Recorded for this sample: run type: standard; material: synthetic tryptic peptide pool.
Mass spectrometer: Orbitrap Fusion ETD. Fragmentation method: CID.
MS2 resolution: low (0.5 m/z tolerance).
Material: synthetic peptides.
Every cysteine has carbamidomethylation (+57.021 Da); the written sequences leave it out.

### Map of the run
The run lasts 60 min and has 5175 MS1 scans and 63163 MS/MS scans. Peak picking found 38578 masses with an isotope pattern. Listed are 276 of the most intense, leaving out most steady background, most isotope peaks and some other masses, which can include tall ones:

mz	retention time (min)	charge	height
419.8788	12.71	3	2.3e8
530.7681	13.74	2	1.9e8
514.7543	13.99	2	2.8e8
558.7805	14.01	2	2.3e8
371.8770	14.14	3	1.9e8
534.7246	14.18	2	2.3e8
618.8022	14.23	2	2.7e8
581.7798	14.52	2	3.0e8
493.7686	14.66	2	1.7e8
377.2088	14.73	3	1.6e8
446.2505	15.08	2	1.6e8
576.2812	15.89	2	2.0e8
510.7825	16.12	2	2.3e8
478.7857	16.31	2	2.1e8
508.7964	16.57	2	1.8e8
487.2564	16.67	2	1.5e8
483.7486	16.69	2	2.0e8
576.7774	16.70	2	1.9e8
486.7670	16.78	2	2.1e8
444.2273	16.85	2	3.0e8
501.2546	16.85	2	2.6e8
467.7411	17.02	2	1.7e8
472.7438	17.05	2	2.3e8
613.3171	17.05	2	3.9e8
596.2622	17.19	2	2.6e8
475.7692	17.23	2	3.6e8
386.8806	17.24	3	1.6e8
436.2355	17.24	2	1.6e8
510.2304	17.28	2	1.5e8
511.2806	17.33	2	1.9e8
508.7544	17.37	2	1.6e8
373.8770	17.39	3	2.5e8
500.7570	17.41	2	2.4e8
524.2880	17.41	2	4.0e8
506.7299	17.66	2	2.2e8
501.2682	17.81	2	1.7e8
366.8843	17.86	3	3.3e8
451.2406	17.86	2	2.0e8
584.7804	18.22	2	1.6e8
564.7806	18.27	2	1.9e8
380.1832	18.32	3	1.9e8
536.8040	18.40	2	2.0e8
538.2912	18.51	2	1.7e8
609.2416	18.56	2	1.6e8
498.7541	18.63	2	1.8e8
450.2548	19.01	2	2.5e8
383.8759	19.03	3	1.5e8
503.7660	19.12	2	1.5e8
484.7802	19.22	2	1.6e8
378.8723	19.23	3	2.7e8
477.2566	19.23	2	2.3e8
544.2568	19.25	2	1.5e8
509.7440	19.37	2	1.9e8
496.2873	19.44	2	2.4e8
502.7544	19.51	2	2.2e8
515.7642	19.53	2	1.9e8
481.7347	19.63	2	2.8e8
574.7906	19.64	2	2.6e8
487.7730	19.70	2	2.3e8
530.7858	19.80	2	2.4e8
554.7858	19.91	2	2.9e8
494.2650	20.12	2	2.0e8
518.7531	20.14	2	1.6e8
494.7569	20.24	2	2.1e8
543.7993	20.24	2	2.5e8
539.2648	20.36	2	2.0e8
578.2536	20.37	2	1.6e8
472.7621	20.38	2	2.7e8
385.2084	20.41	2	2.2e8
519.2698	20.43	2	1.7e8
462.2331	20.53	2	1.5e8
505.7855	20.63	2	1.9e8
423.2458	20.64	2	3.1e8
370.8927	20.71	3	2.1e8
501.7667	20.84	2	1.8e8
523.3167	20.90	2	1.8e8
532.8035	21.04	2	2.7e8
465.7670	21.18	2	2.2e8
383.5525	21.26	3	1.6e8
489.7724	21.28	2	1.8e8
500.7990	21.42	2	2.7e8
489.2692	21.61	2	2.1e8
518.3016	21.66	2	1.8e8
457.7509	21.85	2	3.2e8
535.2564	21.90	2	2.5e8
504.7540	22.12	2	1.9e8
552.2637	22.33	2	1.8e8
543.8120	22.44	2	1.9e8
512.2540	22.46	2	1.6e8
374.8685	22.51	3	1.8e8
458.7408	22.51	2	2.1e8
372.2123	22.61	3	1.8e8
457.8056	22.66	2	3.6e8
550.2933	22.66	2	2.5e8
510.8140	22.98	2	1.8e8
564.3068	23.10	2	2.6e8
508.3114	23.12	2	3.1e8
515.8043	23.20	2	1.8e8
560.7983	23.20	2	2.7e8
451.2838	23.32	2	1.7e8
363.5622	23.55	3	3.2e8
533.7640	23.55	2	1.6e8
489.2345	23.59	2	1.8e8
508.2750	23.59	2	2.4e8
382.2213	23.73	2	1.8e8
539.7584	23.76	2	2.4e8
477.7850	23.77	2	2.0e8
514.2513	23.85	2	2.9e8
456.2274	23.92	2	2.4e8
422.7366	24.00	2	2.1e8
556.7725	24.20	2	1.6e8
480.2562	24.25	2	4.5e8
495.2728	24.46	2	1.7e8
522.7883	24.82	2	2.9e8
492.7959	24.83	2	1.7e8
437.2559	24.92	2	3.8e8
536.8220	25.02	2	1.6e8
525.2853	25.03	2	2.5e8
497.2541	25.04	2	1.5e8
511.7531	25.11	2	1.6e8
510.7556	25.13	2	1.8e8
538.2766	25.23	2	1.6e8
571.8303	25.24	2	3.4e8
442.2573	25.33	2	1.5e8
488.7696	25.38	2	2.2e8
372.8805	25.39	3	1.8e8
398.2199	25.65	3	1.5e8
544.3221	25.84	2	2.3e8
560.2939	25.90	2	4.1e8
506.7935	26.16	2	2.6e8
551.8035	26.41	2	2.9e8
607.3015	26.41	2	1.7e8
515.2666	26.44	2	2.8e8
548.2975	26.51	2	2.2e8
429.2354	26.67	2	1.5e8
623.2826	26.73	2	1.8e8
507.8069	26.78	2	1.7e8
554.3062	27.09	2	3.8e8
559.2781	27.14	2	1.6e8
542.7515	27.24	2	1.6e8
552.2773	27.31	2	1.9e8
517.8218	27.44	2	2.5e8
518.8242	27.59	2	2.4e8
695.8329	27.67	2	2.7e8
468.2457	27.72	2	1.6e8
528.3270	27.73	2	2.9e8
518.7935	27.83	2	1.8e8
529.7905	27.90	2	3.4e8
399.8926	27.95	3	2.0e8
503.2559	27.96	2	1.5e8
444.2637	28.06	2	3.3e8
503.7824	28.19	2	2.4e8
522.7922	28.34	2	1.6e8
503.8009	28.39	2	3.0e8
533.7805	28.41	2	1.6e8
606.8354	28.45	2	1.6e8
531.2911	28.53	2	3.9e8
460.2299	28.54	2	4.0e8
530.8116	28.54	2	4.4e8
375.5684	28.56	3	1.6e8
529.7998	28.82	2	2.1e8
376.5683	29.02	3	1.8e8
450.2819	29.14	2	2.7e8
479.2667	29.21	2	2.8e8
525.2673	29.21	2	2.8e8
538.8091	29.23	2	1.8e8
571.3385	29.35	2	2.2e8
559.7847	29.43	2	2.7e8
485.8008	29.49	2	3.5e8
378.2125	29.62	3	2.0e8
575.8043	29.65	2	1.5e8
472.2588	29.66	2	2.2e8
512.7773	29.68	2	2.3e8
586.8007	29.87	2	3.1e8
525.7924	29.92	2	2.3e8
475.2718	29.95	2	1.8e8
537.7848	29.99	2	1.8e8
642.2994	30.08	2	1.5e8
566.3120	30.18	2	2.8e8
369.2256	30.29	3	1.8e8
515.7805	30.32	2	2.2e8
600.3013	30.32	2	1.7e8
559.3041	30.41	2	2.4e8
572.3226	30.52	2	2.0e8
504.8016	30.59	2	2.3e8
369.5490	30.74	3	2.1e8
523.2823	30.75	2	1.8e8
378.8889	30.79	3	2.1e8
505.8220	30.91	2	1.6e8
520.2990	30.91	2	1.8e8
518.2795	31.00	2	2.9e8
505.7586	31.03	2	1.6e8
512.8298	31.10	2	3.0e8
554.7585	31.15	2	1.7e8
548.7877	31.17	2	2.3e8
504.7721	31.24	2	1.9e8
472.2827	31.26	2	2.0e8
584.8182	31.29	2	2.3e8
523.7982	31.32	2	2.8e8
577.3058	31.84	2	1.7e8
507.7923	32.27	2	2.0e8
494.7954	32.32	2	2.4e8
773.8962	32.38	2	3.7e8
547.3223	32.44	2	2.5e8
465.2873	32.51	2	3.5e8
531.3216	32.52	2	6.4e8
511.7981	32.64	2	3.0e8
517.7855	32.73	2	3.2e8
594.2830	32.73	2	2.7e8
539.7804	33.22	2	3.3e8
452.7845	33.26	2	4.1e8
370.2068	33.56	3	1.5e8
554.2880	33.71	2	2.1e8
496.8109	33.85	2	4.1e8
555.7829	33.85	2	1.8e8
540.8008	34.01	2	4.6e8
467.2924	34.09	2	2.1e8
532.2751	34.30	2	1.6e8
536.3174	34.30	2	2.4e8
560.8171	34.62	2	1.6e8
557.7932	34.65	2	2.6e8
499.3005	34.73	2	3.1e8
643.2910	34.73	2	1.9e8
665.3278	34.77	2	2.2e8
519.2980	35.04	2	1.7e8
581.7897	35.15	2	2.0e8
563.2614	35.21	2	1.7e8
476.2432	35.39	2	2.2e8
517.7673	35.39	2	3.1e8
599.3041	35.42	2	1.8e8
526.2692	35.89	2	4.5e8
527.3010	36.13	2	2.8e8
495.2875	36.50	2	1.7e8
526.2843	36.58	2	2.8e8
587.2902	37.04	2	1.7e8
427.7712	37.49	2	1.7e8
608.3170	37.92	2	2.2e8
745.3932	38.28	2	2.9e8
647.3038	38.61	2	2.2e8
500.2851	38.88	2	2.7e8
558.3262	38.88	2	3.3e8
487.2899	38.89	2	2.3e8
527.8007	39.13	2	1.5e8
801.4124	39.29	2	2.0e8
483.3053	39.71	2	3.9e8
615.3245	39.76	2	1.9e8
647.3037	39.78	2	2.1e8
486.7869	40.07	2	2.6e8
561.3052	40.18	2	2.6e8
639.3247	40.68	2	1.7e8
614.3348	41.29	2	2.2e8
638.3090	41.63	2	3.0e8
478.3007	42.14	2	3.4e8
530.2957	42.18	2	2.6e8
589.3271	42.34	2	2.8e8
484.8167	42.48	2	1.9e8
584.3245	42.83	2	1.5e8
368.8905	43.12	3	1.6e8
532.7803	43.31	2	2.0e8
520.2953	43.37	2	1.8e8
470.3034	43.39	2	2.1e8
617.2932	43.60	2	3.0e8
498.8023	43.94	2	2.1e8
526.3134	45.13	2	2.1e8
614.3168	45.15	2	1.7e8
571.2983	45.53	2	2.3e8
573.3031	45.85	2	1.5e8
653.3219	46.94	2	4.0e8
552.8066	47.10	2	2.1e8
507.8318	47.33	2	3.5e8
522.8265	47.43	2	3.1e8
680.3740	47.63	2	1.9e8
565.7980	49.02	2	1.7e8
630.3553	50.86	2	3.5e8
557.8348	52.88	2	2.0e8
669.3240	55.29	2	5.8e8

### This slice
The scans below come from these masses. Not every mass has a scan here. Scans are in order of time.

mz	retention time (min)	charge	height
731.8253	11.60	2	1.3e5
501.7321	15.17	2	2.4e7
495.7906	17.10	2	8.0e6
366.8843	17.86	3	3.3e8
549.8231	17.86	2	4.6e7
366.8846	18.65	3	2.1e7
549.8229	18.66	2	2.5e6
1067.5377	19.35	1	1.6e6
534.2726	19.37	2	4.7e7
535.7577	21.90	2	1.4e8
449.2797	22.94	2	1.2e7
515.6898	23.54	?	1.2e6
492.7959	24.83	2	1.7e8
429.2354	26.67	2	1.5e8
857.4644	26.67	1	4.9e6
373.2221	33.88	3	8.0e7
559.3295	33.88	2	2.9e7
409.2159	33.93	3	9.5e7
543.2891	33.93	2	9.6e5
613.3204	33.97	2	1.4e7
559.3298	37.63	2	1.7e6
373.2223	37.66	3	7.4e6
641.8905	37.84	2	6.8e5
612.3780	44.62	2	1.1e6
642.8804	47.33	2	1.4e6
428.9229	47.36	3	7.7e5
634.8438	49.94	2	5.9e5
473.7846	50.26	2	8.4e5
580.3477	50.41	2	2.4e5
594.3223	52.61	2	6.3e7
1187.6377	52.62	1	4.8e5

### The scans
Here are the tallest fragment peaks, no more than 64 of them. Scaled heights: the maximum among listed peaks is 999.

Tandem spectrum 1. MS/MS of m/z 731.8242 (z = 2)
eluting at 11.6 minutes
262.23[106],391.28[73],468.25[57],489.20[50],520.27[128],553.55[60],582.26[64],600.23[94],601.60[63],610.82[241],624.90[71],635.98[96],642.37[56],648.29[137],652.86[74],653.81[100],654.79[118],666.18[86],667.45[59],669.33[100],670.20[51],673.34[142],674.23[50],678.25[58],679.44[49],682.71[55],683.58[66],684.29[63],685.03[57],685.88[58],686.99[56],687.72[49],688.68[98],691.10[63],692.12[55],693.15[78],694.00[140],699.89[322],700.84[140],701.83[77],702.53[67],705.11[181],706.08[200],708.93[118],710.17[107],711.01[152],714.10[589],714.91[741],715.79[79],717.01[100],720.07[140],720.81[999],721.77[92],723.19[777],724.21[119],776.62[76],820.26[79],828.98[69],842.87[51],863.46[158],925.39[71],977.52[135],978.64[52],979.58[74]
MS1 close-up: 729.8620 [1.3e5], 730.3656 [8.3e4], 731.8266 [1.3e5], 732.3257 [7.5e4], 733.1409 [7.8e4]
Ranking:
1. EIDQNSQQEESR, 0.99
Assignments:
723.19,prec-H2O(2+)
610.82,y10(2+)
863.46,y7
648.29,y5
977.52,y8
520.27,y4
262.23,y2
669.33,b6-H2O
600.23,b5
391.28,y3
925.39,b8-H2O
582.26,b5-H2O
667.45,y11(2+)
468.25,b4-H2O
978.64,y8 iso1
670.20,b6-H2O iso1

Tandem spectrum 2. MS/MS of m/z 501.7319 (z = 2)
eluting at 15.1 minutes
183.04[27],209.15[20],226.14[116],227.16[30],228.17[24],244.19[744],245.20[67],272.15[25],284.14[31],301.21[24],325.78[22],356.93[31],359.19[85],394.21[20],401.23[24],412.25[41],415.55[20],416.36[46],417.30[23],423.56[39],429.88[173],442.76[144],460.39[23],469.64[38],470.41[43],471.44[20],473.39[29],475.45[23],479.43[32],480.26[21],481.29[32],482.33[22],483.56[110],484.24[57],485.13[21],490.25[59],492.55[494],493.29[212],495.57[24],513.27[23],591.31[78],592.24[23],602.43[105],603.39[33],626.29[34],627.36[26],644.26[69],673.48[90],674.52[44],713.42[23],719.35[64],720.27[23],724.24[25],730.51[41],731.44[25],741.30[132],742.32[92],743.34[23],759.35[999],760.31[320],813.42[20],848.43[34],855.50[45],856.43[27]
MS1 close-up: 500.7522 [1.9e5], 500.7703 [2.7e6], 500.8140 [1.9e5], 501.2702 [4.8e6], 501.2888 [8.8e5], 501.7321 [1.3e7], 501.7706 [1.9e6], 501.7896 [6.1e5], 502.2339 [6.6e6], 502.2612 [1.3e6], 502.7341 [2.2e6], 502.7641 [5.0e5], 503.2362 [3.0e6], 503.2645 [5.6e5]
Ranking:
1. GPEQTMDPK, 0.99
Assignments:
759.35,b7
244.19,y2
492.55,prec-H2O(2+)
760.31,b7 iso1
741.30,b7-H2O
226.14,y2-H2O
359.19,y3
591.31,y5
644.26,b6
719.35,y6
490.25,y4
412.25,b4
848.43,y7
626.29,b6-H2O
284.14,b3
720.27,y6 iso1
513.27,b5
592.24,y5 iso1
394.21,b4-H2O

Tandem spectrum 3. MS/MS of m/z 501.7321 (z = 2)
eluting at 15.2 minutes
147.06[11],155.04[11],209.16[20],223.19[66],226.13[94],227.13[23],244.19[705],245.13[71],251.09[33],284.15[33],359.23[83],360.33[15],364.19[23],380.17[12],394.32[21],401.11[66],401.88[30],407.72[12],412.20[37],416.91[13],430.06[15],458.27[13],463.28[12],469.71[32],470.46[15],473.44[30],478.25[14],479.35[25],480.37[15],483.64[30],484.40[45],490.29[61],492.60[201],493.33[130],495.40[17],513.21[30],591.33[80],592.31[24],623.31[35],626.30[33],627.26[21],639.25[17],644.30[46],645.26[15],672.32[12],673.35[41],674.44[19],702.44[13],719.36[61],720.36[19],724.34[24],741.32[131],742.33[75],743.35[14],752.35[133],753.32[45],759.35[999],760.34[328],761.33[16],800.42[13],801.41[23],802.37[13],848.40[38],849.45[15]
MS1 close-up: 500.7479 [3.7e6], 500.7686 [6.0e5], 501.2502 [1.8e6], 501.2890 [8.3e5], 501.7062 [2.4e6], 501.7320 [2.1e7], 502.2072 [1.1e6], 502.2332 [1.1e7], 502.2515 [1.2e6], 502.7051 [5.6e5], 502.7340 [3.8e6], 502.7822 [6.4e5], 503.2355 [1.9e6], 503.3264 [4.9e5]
The same precursor as scan 2 and at about the same time. The peaks in common include scan 2's b6, b7, y2, y3, y4, y5, y6 and y7.
Ranking:
1. GPEQTMDPK, 0.99
Assignments:
759.35,b7
244.19,y2
760.34,b7 iso1
492.60,prec-H2O(2+)
741.32,b7-H2O
226.13,y2-H2O
359.23,y3
591.33,y5
719.36,y6
490.29,y4
644.30,b6
848.40,y7
412.20,b4
284.15,b3
626.30,b6-H2O
513.21,b5
592.31,y5 iso1
394.32,b4-H2O
720.36,y6 iso1
849.45,y7 iso1
360.33,y3 iso1
645.26,b6 iso1

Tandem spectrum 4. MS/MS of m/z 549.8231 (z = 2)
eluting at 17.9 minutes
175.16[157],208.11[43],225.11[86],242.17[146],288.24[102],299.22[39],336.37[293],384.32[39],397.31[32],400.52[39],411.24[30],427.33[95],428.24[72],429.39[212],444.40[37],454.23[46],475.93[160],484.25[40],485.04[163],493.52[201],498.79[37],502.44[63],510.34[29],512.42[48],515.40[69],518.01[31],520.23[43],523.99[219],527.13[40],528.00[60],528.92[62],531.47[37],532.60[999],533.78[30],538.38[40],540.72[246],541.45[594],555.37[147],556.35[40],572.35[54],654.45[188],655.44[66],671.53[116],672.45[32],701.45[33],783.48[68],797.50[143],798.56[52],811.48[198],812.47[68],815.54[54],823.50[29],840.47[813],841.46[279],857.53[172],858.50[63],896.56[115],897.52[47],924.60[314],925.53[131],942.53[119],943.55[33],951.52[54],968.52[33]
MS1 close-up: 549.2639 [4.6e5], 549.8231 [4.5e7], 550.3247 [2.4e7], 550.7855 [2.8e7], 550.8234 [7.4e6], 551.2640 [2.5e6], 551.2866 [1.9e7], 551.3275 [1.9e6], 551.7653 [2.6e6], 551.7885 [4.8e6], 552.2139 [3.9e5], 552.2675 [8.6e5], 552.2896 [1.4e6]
Ranking:
1. LQGEVQRLR, 0.99
Assignments:
840.47,y7-NH3
924.60,b8
336.37,y5(2+)
841.46,y7-NH3 iso1
540.72,prec-H2O(2+)
429.39,y7(2+)
493.52,y8(2+)
811.48,b7
654.45,y5-NH3
857.53,y7
175.16,y1
555.37,y4-NH3
242.17,b2
925.53,b8 iso1
671.53,y5
896.56,a8
288.24,y2
427.33,y3-NH3
225.11,b2-NH3
428.24,b4
812.47,b7 iso1
858.50,y7 iso1
572.35,y4
556.35,y4-NH3 iso1
299.22,b3
444.40,y3
968.52,y8-NH3
672.45,y5 iso1
411.24,b4-NH3
510.34,b5-NH3

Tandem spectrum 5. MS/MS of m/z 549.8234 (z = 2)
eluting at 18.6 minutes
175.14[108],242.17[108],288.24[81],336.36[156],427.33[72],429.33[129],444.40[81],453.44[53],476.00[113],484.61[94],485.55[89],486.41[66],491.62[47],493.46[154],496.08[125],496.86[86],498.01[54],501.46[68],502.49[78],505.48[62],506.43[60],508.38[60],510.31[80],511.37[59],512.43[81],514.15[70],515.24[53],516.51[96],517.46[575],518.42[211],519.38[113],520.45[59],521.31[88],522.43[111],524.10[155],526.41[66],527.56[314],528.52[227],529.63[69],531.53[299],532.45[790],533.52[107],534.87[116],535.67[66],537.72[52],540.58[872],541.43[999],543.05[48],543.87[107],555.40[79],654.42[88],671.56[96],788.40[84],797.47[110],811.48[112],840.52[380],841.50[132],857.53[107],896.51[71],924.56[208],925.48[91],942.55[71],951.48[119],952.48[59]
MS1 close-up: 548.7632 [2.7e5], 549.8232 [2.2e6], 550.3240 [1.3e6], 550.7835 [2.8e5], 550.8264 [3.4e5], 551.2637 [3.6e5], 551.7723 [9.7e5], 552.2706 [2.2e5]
The same precursor as scan 4. The peaks in common include scan 4's y1, y2, y3, y5, y5(2+), y7, y7(2+) and y8(2+).
Ranking:
1. LQGEVQRLR, 0.99
Assignments:
540.58,prec-H2O(2+)
840.52,y7-NH3
924.56,b8
336.36,y5(2+)
493.46,y8(2+)
841.50,y7-NH3 iso1
429.33,y7(2+)
811.48,b7
175.14,y1
242.17,b2
857.53,y7
671.56,y5
925.48,b8 iso1
654.42,y5-NH3
444.40,y3
288.24,y2
510.31,b5-NH3
555.40,y4-NH3
427.33,y3-NH3
896.51,a8

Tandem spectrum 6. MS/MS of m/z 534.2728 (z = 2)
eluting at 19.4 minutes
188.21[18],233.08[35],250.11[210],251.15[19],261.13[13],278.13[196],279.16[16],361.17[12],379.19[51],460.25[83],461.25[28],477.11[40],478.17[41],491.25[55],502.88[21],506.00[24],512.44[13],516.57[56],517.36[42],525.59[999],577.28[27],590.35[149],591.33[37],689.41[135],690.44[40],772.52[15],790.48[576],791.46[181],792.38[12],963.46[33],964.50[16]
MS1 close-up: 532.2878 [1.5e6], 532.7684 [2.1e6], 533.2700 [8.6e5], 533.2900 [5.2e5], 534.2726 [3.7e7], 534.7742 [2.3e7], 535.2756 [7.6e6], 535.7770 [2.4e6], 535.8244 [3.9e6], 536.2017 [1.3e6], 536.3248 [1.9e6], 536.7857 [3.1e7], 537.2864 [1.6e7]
Ranking:
1. NYTVVNTEK, 0.99
Assignments:
525.59,prec-H2O(2+)
790.48,y7
250.11,a2
278.13,b2
791.46,y7 iso1
590.35,y5
689.41,y6
460.25,b4-H2O
491.25,y4
379.19,b3
478.17,b4
690.44,y6 iso1
591.33,y5 iso1
577.28,b5
261.13,b2-NH3
792.38,b7
361.17,b3-H2O

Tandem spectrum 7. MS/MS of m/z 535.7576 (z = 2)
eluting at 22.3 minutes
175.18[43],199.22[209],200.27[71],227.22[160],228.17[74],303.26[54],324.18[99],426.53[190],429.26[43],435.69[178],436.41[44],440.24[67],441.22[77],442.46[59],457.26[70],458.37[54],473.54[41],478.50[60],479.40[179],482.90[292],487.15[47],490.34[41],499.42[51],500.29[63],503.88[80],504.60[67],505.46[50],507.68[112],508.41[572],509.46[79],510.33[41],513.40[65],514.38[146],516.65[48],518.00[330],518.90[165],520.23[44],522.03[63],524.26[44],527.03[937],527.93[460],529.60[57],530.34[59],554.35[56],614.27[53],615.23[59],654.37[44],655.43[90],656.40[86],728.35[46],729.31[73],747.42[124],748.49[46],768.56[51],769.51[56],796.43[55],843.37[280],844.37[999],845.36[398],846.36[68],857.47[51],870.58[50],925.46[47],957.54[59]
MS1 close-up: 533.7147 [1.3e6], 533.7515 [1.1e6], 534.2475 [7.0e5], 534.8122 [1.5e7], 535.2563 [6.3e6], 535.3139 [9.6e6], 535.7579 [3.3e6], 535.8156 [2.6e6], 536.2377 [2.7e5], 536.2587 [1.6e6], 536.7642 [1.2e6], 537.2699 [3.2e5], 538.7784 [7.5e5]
Ranking: no confident match

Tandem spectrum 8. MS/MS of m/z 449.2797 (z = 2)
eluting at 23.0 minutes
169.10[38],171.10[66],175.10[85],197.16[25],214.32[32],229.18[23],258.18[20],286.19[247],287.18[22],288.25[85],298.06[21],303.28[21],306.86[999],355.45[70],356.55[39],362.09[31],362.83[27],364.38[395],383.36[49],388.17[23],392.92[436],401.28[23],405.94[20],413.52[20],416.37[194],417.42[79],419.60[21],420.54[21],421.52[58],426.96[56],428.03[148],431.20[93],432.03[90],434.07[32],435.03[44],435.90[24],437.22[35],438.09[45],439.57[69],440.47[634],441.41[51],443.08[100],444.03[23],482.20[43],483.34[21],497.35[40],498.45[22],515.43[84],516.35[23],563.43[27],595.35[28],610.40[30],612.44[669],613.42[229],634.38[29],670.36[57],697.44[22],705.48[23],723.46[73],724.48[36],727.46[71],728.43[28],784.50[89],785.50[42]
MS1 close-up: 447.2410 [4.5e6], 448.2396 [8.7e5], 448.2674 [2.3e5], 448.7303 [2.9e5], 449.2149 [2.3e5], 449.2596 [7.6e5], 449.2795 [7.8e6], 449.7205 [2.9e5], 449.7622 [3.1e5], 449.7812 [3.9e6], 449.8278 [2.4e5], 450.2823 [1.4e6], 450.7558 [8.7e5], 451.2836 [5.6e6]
Ranking:
1. LGDPVKIR, 0.99
Assignments:
306.86,y5(2+)
612.44,y5
440.47,prec-H2O(2+)
392.92,y7(2+)
364.38,y6(2+)
286.19,b3
613.42,y5 iso1
416.37,y3
784.50,y7
288.25,y2
175.10,y1
515.43,y4
723.46,b7
727.46,y6
171.10,b2
383.36,b4
482.20,b5
785.50,y7 iso1
724.48,b7 iso1
610.40,b6
728.43,y6 iso1
705.48,b7-H2O
516.35,y4 iso1

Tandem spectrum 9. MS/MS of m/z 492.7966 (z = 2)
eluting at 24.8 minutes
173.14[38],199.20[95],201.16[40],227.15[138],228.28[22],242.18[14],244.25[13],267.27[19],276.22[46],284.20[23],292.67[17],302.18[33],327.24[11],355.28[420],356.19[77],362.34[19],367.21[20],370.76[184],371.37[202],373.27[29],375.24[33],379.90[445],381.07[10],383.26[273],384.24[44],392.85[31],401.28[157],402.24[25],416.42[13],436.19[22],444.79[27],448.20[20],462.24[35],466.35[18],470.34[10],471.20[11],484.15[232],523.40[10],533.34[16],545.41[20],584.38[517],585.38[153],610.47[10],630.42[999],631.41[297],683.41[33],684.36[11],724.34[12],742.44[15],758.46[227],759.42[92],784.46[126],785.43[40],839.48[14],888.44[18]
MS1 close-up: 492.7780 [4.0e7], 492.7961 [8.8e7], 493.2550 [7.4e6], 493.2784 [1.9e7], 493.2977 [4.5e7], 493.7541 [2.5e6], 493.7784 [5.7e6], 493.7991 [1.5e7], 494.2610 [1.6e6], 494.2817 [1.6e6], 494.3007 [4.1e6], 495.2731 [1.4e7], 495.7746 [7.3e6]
Ranking:
1. LLQPASVTR, 0.99
Assignments:
630.42,y6
379.90,y7(2+)
355.28,b3
631.41,y6 iso1
484.15,prec-H2O(2+)
758.46,y7
370.76,y7-H2O(2+)
227.15,b2
199.20,a2
759.42,y7 iso1
356.19,b3 iso1
276.22,y2
462.24,y4
375.24,y3
523.40,b5

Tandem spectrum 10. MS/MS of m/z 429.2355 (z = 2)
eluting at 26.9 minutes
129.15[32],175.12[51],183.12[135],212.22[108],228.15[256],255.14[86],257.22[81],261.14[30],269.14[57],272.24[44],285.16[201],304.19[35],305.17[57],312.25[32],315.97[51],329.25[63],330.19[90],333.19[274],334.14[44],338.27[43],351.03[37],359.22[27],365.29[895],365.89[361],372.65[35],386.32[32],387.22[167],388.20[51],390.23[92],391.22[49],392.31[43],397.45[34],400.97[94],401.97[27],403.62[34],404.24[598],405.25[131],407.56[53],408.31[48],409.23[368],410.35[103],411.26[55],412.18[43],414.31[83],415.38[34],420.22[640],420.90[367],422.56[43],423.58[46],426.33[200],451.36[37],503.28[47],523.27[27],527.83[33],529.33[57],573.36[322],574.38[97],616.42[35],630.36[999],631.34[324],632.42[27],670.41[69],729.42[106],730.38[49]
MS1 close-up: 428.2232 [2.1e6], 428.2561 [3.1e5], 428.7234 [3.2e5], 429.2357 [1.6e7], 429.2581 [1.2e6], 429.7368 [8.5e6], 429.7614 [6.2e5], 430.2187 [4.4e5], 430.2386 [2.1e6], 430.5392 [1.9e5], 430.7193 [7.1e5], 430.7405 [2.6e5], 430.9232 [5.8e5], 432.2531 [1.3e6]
Ranking:
1. GAVGFPGPR, 0.99
Assignments:
630.36,y6
365.29,y7(2+)
420.22,prec-H2O(2+)
409.23,y4-NH3
631.34,y6 iso1
573.36,y5
228.15,b3
285.16,b4
426.33,y4
729.42,y7
410.35,y4-NH3 iso1
574.38,y5 iso1
400.97,y8(2+)
255.14,y2-NH3
414.31,b5-H2O
257.22,a4
329.25,y3
529.33,b6
175.12,y1
730.38,y7 iso1
272.24,y2
129.15,b2
312.25,y3-NH3

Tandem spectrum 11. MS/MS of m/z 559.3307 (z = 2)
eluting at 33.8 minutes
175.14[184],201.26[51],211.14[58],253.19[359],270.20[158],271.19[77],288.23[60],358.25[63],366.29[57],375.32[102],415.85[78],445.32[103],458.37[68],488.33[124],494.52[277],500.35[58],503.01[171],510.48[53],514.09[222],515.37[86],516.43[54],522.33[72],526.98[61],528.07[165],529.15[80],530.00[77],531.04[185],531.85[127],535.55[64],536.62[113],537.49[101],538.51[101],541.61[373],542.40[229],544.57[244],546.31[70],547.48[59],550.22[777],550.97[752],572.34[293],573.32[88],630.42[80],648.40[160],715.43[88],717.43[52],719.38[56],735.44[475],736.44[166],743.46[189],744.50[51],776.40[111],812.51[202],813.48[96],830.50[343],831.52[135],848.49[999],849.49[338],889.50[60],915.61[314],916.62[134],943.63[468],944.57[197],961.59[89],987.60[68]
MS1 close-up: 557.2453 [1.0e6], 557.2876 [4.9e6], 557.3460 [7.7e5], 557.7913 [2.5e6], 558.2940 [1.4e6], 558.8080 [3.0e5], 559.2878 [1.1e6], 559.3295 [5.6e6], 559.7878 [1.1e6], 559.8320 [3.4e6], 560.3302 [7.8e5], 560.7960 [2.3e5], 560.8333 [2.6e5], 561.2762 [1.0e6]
Ranking:
1. LRLSCLSIR, 0.99
Assignments:
848.49,y7
550.22,prec-H2O(2+)
735.44,y6
943.63,b8
253.19,b2-NH3
830.50,b7
849.49,y7 iso1
812.51,b7-H2O
944.57,b8 iso1
743.46,b6
175.14,y1
503.01,y8(2+)
736.44,y6 iso1
648.40,y5
270.20,b2
488.33,y4
375.32,y3
715.43,a6
987.60,y8-NH3
358.25,y3-NH3
288.23,y2
366.29,b3-NH3
717.43,y6-H2O
744.50,b6 iso1

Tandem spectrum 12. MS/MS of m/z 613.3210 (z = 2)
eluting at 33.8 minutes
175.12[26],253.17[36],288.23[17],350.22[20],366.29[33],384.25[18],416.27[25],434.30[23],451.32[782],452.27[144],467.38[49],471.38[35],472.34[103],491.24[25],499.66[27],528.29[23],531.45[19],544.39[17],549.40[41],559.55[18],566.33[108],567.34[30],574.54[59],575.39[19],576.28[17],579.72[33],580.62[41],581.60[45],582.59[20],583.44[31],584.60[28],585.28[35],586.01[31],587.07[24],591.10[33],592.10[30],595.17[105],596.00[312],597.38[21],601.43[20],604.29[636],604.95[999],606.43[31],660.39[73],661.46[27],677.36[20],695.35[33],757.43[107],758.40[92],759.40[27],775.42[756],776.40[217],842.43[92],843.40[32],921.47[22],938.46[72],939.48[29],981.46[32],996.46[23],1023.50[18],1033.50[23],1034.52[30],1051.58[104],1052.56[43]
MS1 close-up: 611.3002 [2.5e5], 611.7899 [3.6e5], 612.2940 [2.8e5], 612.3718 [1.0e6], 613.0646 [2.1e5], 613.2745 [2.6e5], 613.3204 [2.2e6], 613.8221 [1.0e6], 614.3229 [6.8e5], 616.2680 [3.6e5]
Ranking:
1. QVRFEDYLR, 0.99
Assignments:
451.32,y3
775.42,b6
604.29,prec-H2O(2+)
776.40,b6 iso1
452.27,y3 iso1
566.33,y4
757.43,b6-H2O
1051.58,b8
842.43,y6
660.39,b5
938.46,b7
1052.56,b8 iso1
695.35,y5
366.29,b3-H2O
981.46,y7-NH3
843.40,y6 iso1
1034.52,b8-NH3
567.34,y4 iso1
939.48,b7 iso1
661.46,b5 iso1
175.12,y1
1033.50,b8-H2O
434.30,y3-NH3
921.47,b7-NH3
677.36,y5-H2O
384.25,b3
288.23,y2

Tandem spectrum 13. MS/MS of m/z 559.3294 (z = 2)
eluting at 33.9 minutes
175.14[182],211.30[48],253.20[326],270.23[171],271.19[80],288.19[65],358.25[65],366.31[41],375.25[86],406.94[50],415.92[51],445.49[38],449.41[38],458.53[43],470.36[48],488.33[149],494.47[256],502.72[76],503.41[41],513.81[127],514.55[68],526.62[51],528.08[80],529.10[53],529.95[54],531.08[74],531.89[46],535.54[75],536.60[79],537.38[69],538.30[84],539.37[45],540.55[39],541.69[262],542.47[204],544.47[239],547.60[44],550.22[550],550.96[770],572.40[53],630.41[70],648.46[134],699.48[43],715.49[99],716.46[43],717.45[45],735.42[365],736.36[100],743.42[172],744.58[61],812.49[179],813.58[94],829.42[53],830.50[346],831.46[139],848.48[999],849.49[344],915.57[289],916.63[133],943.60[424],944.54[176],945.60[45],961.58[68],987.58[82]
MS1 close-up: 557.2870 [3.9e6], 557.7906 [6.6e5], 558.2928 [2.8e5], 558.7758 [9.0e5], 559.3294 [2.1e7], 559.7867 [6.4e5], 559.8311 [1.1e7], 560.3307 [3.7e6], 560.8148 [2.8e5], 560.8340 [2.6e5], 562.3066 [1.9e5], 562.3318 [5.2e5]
The same precursor as scan 11 and at about the same time. The peaks in common include that scan's b8, y1, y2, y3, y4, y5, y6 and y7.
Ranking:
1. LRLSCLSIR, 0.99
Assignments:
848.48,y7
550.22,prec-H2O(2+)
943.60,b8
735.42,y6
830.50,b7
849.49,y7 iso1
253.20,b2-NH3
915.57,a8
175.14,y1
812.49,b7-H2O
944.54,b8 iso1
743.42,b6
270.23,b2
488.33,y4
648.46,y5
736.36,y6 iso1
715.49,a6
813.58,b7-H2O iso1
375.25,y3
987.58,y8-NH3
358.25,y3-NH3
288.19,y2
744.58,b6 iso1
717.45,y6-H2O
366.31,b3-NH3

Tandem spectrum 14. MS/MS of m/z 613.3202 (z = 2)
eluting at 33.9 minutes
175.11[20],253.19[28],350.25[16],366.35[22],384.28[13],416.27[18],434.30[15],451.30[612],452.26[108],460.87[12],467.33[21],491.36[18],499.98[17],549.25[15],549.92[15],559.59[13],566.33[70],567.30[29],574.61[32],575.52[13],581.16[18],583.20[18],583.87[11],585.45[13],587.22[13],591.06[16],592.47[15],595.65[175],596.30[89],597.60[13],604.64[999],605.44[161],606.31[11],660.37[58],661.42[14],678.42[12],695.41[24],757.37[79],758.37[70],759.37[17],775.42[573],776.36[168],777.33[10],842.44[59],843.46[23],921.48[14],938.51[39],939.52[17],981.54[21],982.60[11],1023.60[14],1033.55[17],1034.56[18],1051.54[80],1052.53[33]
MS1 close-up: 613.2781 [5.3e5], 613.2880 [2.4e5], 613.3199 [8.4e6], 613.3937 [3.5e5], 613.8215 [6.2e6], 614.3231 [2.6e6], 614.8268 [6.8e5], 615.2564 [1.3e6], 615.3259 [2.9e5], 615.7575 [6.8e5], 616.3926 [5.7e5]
Same precursor as scan 12 and at about the same time. Shared peaks include that scan's b6, b7, b8, y1, y3, y4, y5 and y6.
Ranking:
1. QVRFEDYLR, 0.99
Assignments:
604.64,prec-H2O(2+)
451.30,y3
775.42,b6
776.36,b6 iso1
452.26,y3 iso1
1051.54,b8
757.37,b6-H2O
566.33,y4
842.44,y6
660.37,b5
938.51,b7
1052.53,b8 iso1
567.30,y4 iso1
695.41,y5
843.46,y6 iso1
366.35,b3-H2O
981.54,y7-NH3
175.11,y1
939.52,b7 iso1
661.42,b5 iso1
982.60,y7-NH3 iso1

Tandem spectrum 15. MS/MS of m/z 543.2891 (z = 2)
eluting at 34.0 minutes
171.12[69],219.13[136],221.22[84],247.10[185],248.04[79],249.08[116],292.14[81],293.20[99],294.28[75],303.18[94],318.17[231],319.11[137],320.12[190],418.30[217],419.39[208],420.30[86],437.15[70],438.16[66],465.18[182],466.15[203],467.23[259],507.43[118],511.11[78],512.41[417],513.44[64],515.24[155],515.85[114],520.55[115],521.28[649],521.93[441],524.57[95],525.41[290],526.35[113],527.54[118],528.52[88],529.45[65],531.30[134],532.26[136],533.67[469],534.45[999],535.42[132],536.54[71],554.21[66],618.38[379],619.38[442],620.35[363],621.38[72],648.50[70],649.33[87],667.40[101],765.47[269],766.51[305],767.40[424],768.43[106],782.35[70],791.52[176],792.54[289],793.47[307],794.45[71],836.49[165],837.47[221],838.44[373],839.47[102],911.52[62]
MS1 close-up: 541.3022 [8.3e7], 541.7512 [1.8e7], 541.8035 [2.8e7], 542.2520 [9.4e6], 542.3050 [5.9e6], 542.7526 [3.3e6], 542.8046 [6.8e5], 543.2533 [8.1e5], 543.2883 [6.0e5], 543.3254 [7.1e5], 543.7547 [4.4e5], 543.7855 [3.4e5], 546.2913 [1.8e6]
Ranking:
1. RHGDLSTATK, 0.99
Assignments:
534.45,prec-H2O(2+)
767.40,b7
838.44,b8
620.35,y6
792.54,y8
466.15,b4
507.43,y5
768.43,b7 iso1
839.47,b8 iso1
649.33,b6-NH3
420.30,y4
621.38,y6 iso1

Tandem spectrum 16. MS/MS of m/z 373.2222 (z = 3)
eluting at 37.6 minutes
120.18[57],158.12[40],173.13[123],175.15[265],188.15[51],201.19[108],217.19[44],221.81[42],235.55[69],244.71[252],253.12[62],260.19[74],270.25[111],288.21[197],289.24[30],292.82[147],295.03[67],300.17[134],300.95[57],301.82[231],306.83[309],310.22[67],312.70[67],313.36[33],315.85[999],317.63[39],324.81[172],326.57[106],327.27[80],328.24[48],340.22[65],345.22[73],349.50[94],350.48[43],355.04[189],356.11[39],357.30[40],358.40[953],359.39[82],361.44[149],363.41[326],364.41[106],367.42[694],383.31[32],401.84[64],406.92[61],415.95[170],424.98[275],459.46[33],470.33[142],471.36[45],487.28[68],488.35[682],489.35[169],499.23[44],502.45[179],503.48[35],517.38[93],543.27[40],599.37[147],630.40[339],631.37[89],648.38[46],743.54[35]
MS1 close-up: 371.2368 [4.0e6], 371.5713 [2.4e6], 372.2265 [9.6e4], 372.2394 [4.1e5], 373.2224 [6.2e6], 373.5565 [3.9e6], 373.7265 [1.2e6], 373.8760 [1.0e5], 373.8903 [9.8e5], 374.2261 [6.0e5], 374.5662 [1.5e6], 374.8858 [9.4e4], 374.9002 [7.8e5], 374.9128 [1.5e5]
Same neutral mass as scan 13, at another charge, but 4 min later. Shared peaks include that scan's b2, b6, y1, y2, y4 and y5.
Ranking:
1. LRLSCLSIR, 0.99
Assignments:
315.85,b5(2+)
367.42,prec-H2O(3+)
488.35,y4
630.40,b5
363.41,b6-H2O(2+)
306.83,b5-H2O(2+)
424.98,y7(2+)
175.15,y1
244.71,y4(2+)
288.21,y2
324.81,y5(2+)
415.95,b7(2+) or y7-H2O(2+)
489.35,y4 iso1
470.33,b4
270.25,b2
631.37,b5 iso1
188.15,y3(2+)
648.38,y5
357.30,y3-H2O
158.12,y1-NH3
743.54,b6
383.31,b3

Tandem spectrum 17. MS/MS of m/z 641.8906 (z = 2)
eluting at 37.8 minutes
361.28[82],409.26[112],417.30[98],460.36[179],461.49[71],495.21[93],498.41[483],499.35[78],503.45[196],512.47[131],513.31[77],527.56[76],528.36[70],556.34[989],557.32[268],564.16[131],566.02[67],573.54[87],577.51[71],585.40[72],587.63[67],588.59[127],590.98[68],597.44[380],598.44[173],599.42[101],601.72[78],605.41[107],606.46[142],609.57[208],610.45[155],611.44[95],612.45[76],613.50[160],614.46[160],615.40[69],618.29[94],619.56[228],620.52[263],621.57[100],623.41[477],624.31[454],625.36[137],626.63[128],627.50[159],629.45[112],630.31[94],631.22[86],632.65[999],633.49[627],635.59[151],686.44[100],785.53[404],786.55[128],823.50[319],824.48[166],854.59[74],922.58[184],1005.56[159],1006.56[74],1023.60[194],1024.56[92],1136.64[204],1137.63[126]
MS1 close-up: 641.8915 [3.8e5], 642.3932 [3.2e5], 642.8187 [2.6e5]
Ranking:
1. RLIDVPEVTIK, 0.99
Assignments:
632.65,prec-H2O(2+)
498.41,b4
785.53,y7
597.44,b5
823.50,b7
1136.64,b10
1023.60,b9
922.58,b8
460.36,y4
598.44,b5 iso1
824.48,b7 iso1
1005.56,b9-H2O
564.16,y10(2+)
786.55,y7 iso1
1137.63,b10 iso1
686.44,y6
1024.56,b9 iso1
361.28,y3
499.35,b4 iso1
461.49,y4 iso1

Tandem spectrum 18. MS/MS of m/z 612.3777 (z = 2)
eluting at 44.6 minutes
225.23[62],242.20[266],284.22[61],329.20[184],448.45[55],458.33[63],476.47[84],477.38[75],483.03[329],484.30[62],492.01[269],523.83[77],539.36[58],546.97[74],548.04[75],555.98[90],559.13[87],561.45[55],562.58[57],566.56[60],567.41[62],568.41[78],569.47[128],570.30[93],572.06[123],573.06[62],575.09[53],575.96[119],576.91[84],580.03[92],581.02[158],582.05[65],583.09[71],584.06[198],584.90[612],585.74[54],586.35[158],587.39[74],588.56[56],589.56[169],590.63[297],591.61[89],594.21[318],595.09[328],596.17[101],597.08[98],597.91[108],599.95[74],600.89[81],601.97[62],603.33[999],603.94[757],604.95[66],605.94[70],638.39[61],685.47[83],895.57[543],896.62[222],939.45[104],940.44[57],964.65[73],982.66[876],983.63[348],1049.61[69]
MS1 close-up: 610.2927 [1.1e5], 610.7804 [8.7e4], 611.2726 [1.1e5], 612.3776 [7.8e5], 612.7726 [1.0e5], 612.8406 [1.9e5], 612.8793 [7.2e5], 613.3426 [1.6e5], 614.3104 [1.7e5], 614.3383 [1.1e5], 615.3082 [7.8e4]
Ranking:
1. LQSPLVQALVR, 0.99
Assignments:
603.33,prec-H2O(2+)
982.66,y9
895.57,y8
983.63,y9 iso1
492.01,y9(2+)
242.20,b2
896.62,y8 iso1
329.20,b3
586.35,y5
555.98,y10(2+)
685.47,y6
568.41,y5-H2O
587.39,y5 iso1
964.65,y9-H2O
1049.61,b10
458.33,y4
225.23,b2-NH3
638.39,b6
539.36,b5
448.45,y8(2+)

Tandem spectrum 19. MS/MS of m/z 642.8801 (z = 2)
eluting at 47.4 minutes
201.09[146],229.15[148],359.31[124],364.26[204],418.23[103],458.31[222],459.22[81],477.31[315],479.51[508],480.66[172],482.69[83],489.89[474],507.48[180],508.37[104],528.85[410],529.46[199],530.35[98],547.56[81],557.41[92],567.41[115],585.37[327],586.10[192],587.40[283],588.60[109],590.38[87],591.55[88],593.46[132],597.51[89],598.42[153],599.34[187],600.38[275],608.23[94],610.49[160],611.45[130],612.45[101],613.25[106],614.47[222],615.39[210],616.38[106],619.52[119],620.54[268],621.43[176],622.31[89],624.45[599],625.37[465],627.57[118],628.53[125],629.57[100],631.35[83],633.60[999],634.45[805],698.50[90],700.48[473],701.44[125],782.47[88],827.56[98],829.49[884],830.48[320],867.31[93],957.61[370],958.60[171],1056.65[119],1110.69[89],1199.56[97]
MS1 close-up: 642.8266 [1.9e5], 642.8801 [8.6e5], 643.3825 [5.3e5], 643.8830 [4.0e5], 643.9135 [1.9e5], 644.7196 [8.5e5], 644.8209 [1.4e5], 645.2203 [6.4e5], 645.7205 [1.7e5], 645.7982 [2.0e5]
Ranking:
1. DIVKELEVAIR, 0.99
Assignments:
633.60,prec-H2O(2+)
829.49,y7
479.51,y8(2+)
700.48,y6
528.85,y9(2+)
957.61,y8
585.37,b5
830.48,y7 iso1
587.40,y5
458.31,y4
958.60,y8 iso1
229.15,b2
201.09,a2
701.44,y6 iso1
359.31,y3
1056.65,y9
567.41,b5-H2O
827.56,b7
698.50,b6
1110.69,b10
459.22,y4 iso1

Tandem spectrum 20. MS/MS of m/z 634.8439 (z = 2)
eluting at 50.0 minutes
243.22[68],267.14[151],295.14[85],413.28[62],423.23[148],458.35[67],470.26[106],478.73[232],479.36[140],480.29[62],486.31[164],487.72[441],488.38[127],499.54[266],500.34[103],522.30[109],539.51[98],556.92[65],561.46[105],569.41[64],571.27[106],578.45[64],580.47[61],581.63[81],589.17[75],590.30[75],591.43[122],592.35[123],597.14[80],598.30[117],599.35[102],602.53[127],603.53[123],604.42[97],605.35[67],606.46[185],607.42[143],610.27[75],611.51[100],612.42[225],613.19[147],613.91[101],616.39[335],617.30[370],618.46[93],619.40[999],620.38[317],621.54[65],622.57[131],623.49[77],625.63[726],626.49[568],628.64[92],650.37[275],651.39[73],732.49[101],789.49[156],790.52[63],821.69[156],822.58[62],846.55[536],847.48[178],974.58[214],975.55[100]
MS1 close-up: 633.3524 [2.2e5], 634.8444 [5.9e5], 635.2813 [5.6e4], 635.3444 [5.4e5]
Ranking:
1. FFQGGLPSFLR, 0.99
Assignments:
619.40,y5
625.63,prec-H2O(2+)
846.55,y8
487.72,y9(2+)
620.38,y5 iso1
650.37,b6
974.58,y9
847.48,y8 iso1
789.49,y7
267.14,a2
423.23,b3
522.30,y4
561.46,y10(2+)
732.49,y6
975.55,y9 iso1
295.14,b2
651.39,b6 iso1
790.52,y7 iso1
480.29,b4

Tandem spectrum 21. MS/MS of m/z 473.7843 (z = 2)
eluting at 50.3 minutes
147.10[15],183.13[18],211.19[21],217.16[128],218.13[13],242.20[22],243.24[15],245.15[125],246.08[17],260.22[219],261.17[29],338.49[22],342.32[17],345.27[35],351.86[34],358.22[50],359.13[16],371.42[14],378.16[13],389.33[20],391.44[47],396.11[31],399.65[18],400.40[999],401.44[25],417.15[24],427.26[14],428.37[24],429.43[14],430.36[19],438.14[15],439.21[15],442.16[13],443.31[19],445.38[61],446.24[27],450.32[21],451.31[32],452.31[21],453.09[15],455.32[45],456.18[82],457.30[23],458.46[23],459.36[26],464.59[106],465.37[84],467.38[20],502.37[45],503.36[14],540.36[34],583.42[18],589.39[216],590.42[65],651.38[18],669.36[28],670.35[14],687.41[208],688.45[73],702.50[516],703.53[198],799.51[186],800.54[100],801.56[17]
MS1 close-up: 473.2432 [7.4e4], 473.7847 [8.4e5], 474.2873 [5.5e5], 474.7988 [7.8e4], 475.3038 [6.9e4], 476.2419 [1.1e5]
Ranking:
1. FPLSLELK, 0.99
Assignments:
400.40,y7(2+)
702.50,y6
260.22,y2
589.39,y5
687.41,b6
703.53,y6 iso1
799.51,y7
217.16,a2
245.15,b2
464.59,prec-H2O(2+)
688.45,b6 iso1
590.42,y5 iso1
445.38,b4
358.22,b3
502.37,y4
540.36,b5-H2O
351.86,y6(2+)
669.36,b6-H2O
242.20,y2-H2O
359.13,b3 iso1
503.36,y4 iso1
670.35,b6-H2O iso1

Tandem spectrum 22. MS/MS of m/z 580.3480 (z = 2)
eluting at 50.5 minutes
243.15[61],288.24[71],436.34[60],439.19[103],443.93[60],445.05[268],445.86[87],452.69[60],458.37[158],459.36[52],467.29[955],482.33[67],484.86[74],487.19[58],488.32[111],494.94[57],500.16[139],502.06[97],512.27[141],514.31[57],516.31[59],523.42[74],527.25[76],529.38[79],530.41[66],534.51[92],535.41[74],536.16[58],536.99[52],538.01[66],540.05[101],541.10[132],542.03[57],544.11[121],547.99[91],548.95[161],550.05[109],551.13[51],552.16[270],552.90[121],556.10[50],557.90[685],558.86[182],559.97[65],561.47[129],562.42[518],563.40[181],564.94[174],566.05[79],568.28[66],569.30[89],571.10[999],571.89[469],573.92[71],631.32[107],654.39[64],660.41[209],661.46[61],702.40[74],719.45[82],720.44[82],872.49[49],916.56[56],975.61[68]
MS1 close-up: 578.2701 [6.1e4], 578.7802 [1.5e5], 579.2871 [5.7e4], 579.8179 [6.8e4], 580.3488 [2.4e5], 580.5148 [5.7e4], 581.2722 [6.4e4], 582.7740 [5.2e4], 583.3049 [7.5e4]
Ranking:
1. AITTLMAGILR, 0.98
Assignments:
571.10,prec-H2O(2+)
660.41,y6
458.37,y4
512.27,y5-NH3
500.16,b5
488.32,y9(2+)
631.32,b6
529.38,y5
702.40,b7
288.24,y2
975.61,y9
482.33,b5-H2O
661.46,y6 iso1
459.36,y4 iso1
872.49,b9

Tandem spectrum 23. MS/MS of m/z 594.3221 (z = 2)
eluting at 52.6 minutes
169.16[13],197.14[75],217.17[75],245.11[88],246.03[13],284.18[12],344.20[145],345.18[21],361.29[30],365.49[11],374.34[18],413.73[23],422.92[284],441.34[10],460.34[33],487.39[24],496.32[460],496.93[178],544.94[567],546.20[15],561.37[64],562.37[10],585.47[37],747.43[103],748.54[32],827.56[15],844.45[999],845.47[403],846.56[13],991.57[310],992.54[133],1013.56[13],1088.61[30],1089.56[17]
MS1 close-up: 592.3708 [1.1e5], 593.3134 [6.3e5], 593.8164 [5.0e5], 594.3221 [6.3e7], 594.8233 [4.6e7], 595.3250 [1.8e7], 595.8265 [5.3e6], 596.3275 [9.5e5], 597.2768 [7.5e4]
Ranking:
1. VPFPWTVWR, 0.99
Assignments:
844.45,y6
544.94,y8(2+)
496.32,y7(2+)
845.47,y6 iso1
991.57,y7
422.92,y6(2+)
344.20,b3
992.54,y7 iso1
747.43,y5
197.14,b2
561.37,y4
585.47,prec-H2O(2+)
460.34,y3
748.54,y5 iso1
1088.61,y8
361.29,y2
487.39,y7-H2O(2+)
413.73,y6-H2O(2+)
1089.56,y8 iso1
1013.56,b8
169.16,a2
562.37,y4 iso1
441.34,b4

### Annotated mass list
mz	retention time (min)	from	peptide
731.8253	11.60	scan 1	EIDQNSQQEESR
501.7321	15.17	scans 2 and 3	GPEQTMDPK
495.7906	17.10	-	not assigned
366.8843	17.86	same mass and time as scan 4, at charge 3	LQGEVQRLR
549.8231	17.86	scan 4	LQGEVQRLR
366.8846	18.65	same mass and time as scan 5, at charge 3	LQGEVQRLR
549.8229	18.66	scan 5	LQGEVQRLR
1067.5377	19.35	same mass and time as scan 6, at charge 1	NYTVVNTEK
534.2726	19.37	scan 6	NYTVVNTEK
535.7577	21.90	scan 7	not assigned
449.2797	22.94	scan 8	LGDPVKIR
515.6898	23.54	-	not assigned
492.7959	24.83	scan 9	LLQPASVTR
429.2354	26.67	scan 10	GAVGFPGPR
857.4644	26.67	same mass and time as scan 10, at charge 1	GAVGFPGPR
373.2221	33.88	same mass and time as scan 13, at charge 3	LRLSCLSIR
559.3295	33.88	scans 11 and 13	LRLSCLSIR
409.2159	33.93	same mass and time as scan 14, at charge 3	QVRFEDYLR
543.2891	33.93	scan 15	RHGDLSTATK
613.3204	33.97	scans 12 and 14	QVRFEDYLR
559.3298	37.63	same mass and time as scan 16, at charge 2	LRLSCLSIR
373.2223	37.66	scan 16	LRLSCLSIR
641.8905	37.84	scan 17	RLIDVPEVTIK
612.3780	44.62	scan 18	LQSPLVQALVR
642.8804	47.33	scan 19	DIVKELEVAIR
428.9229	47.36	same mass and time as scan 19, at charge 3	DIVKELEVAIR
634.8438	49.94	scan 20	FFQGGLPSFLR
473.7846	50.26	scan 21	FPLSLELK
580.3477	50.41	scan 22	AITTLMAGILR
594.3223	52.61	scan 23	VPFPWTVWR
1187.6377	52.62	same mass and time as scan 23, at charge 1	VPFPWTVWR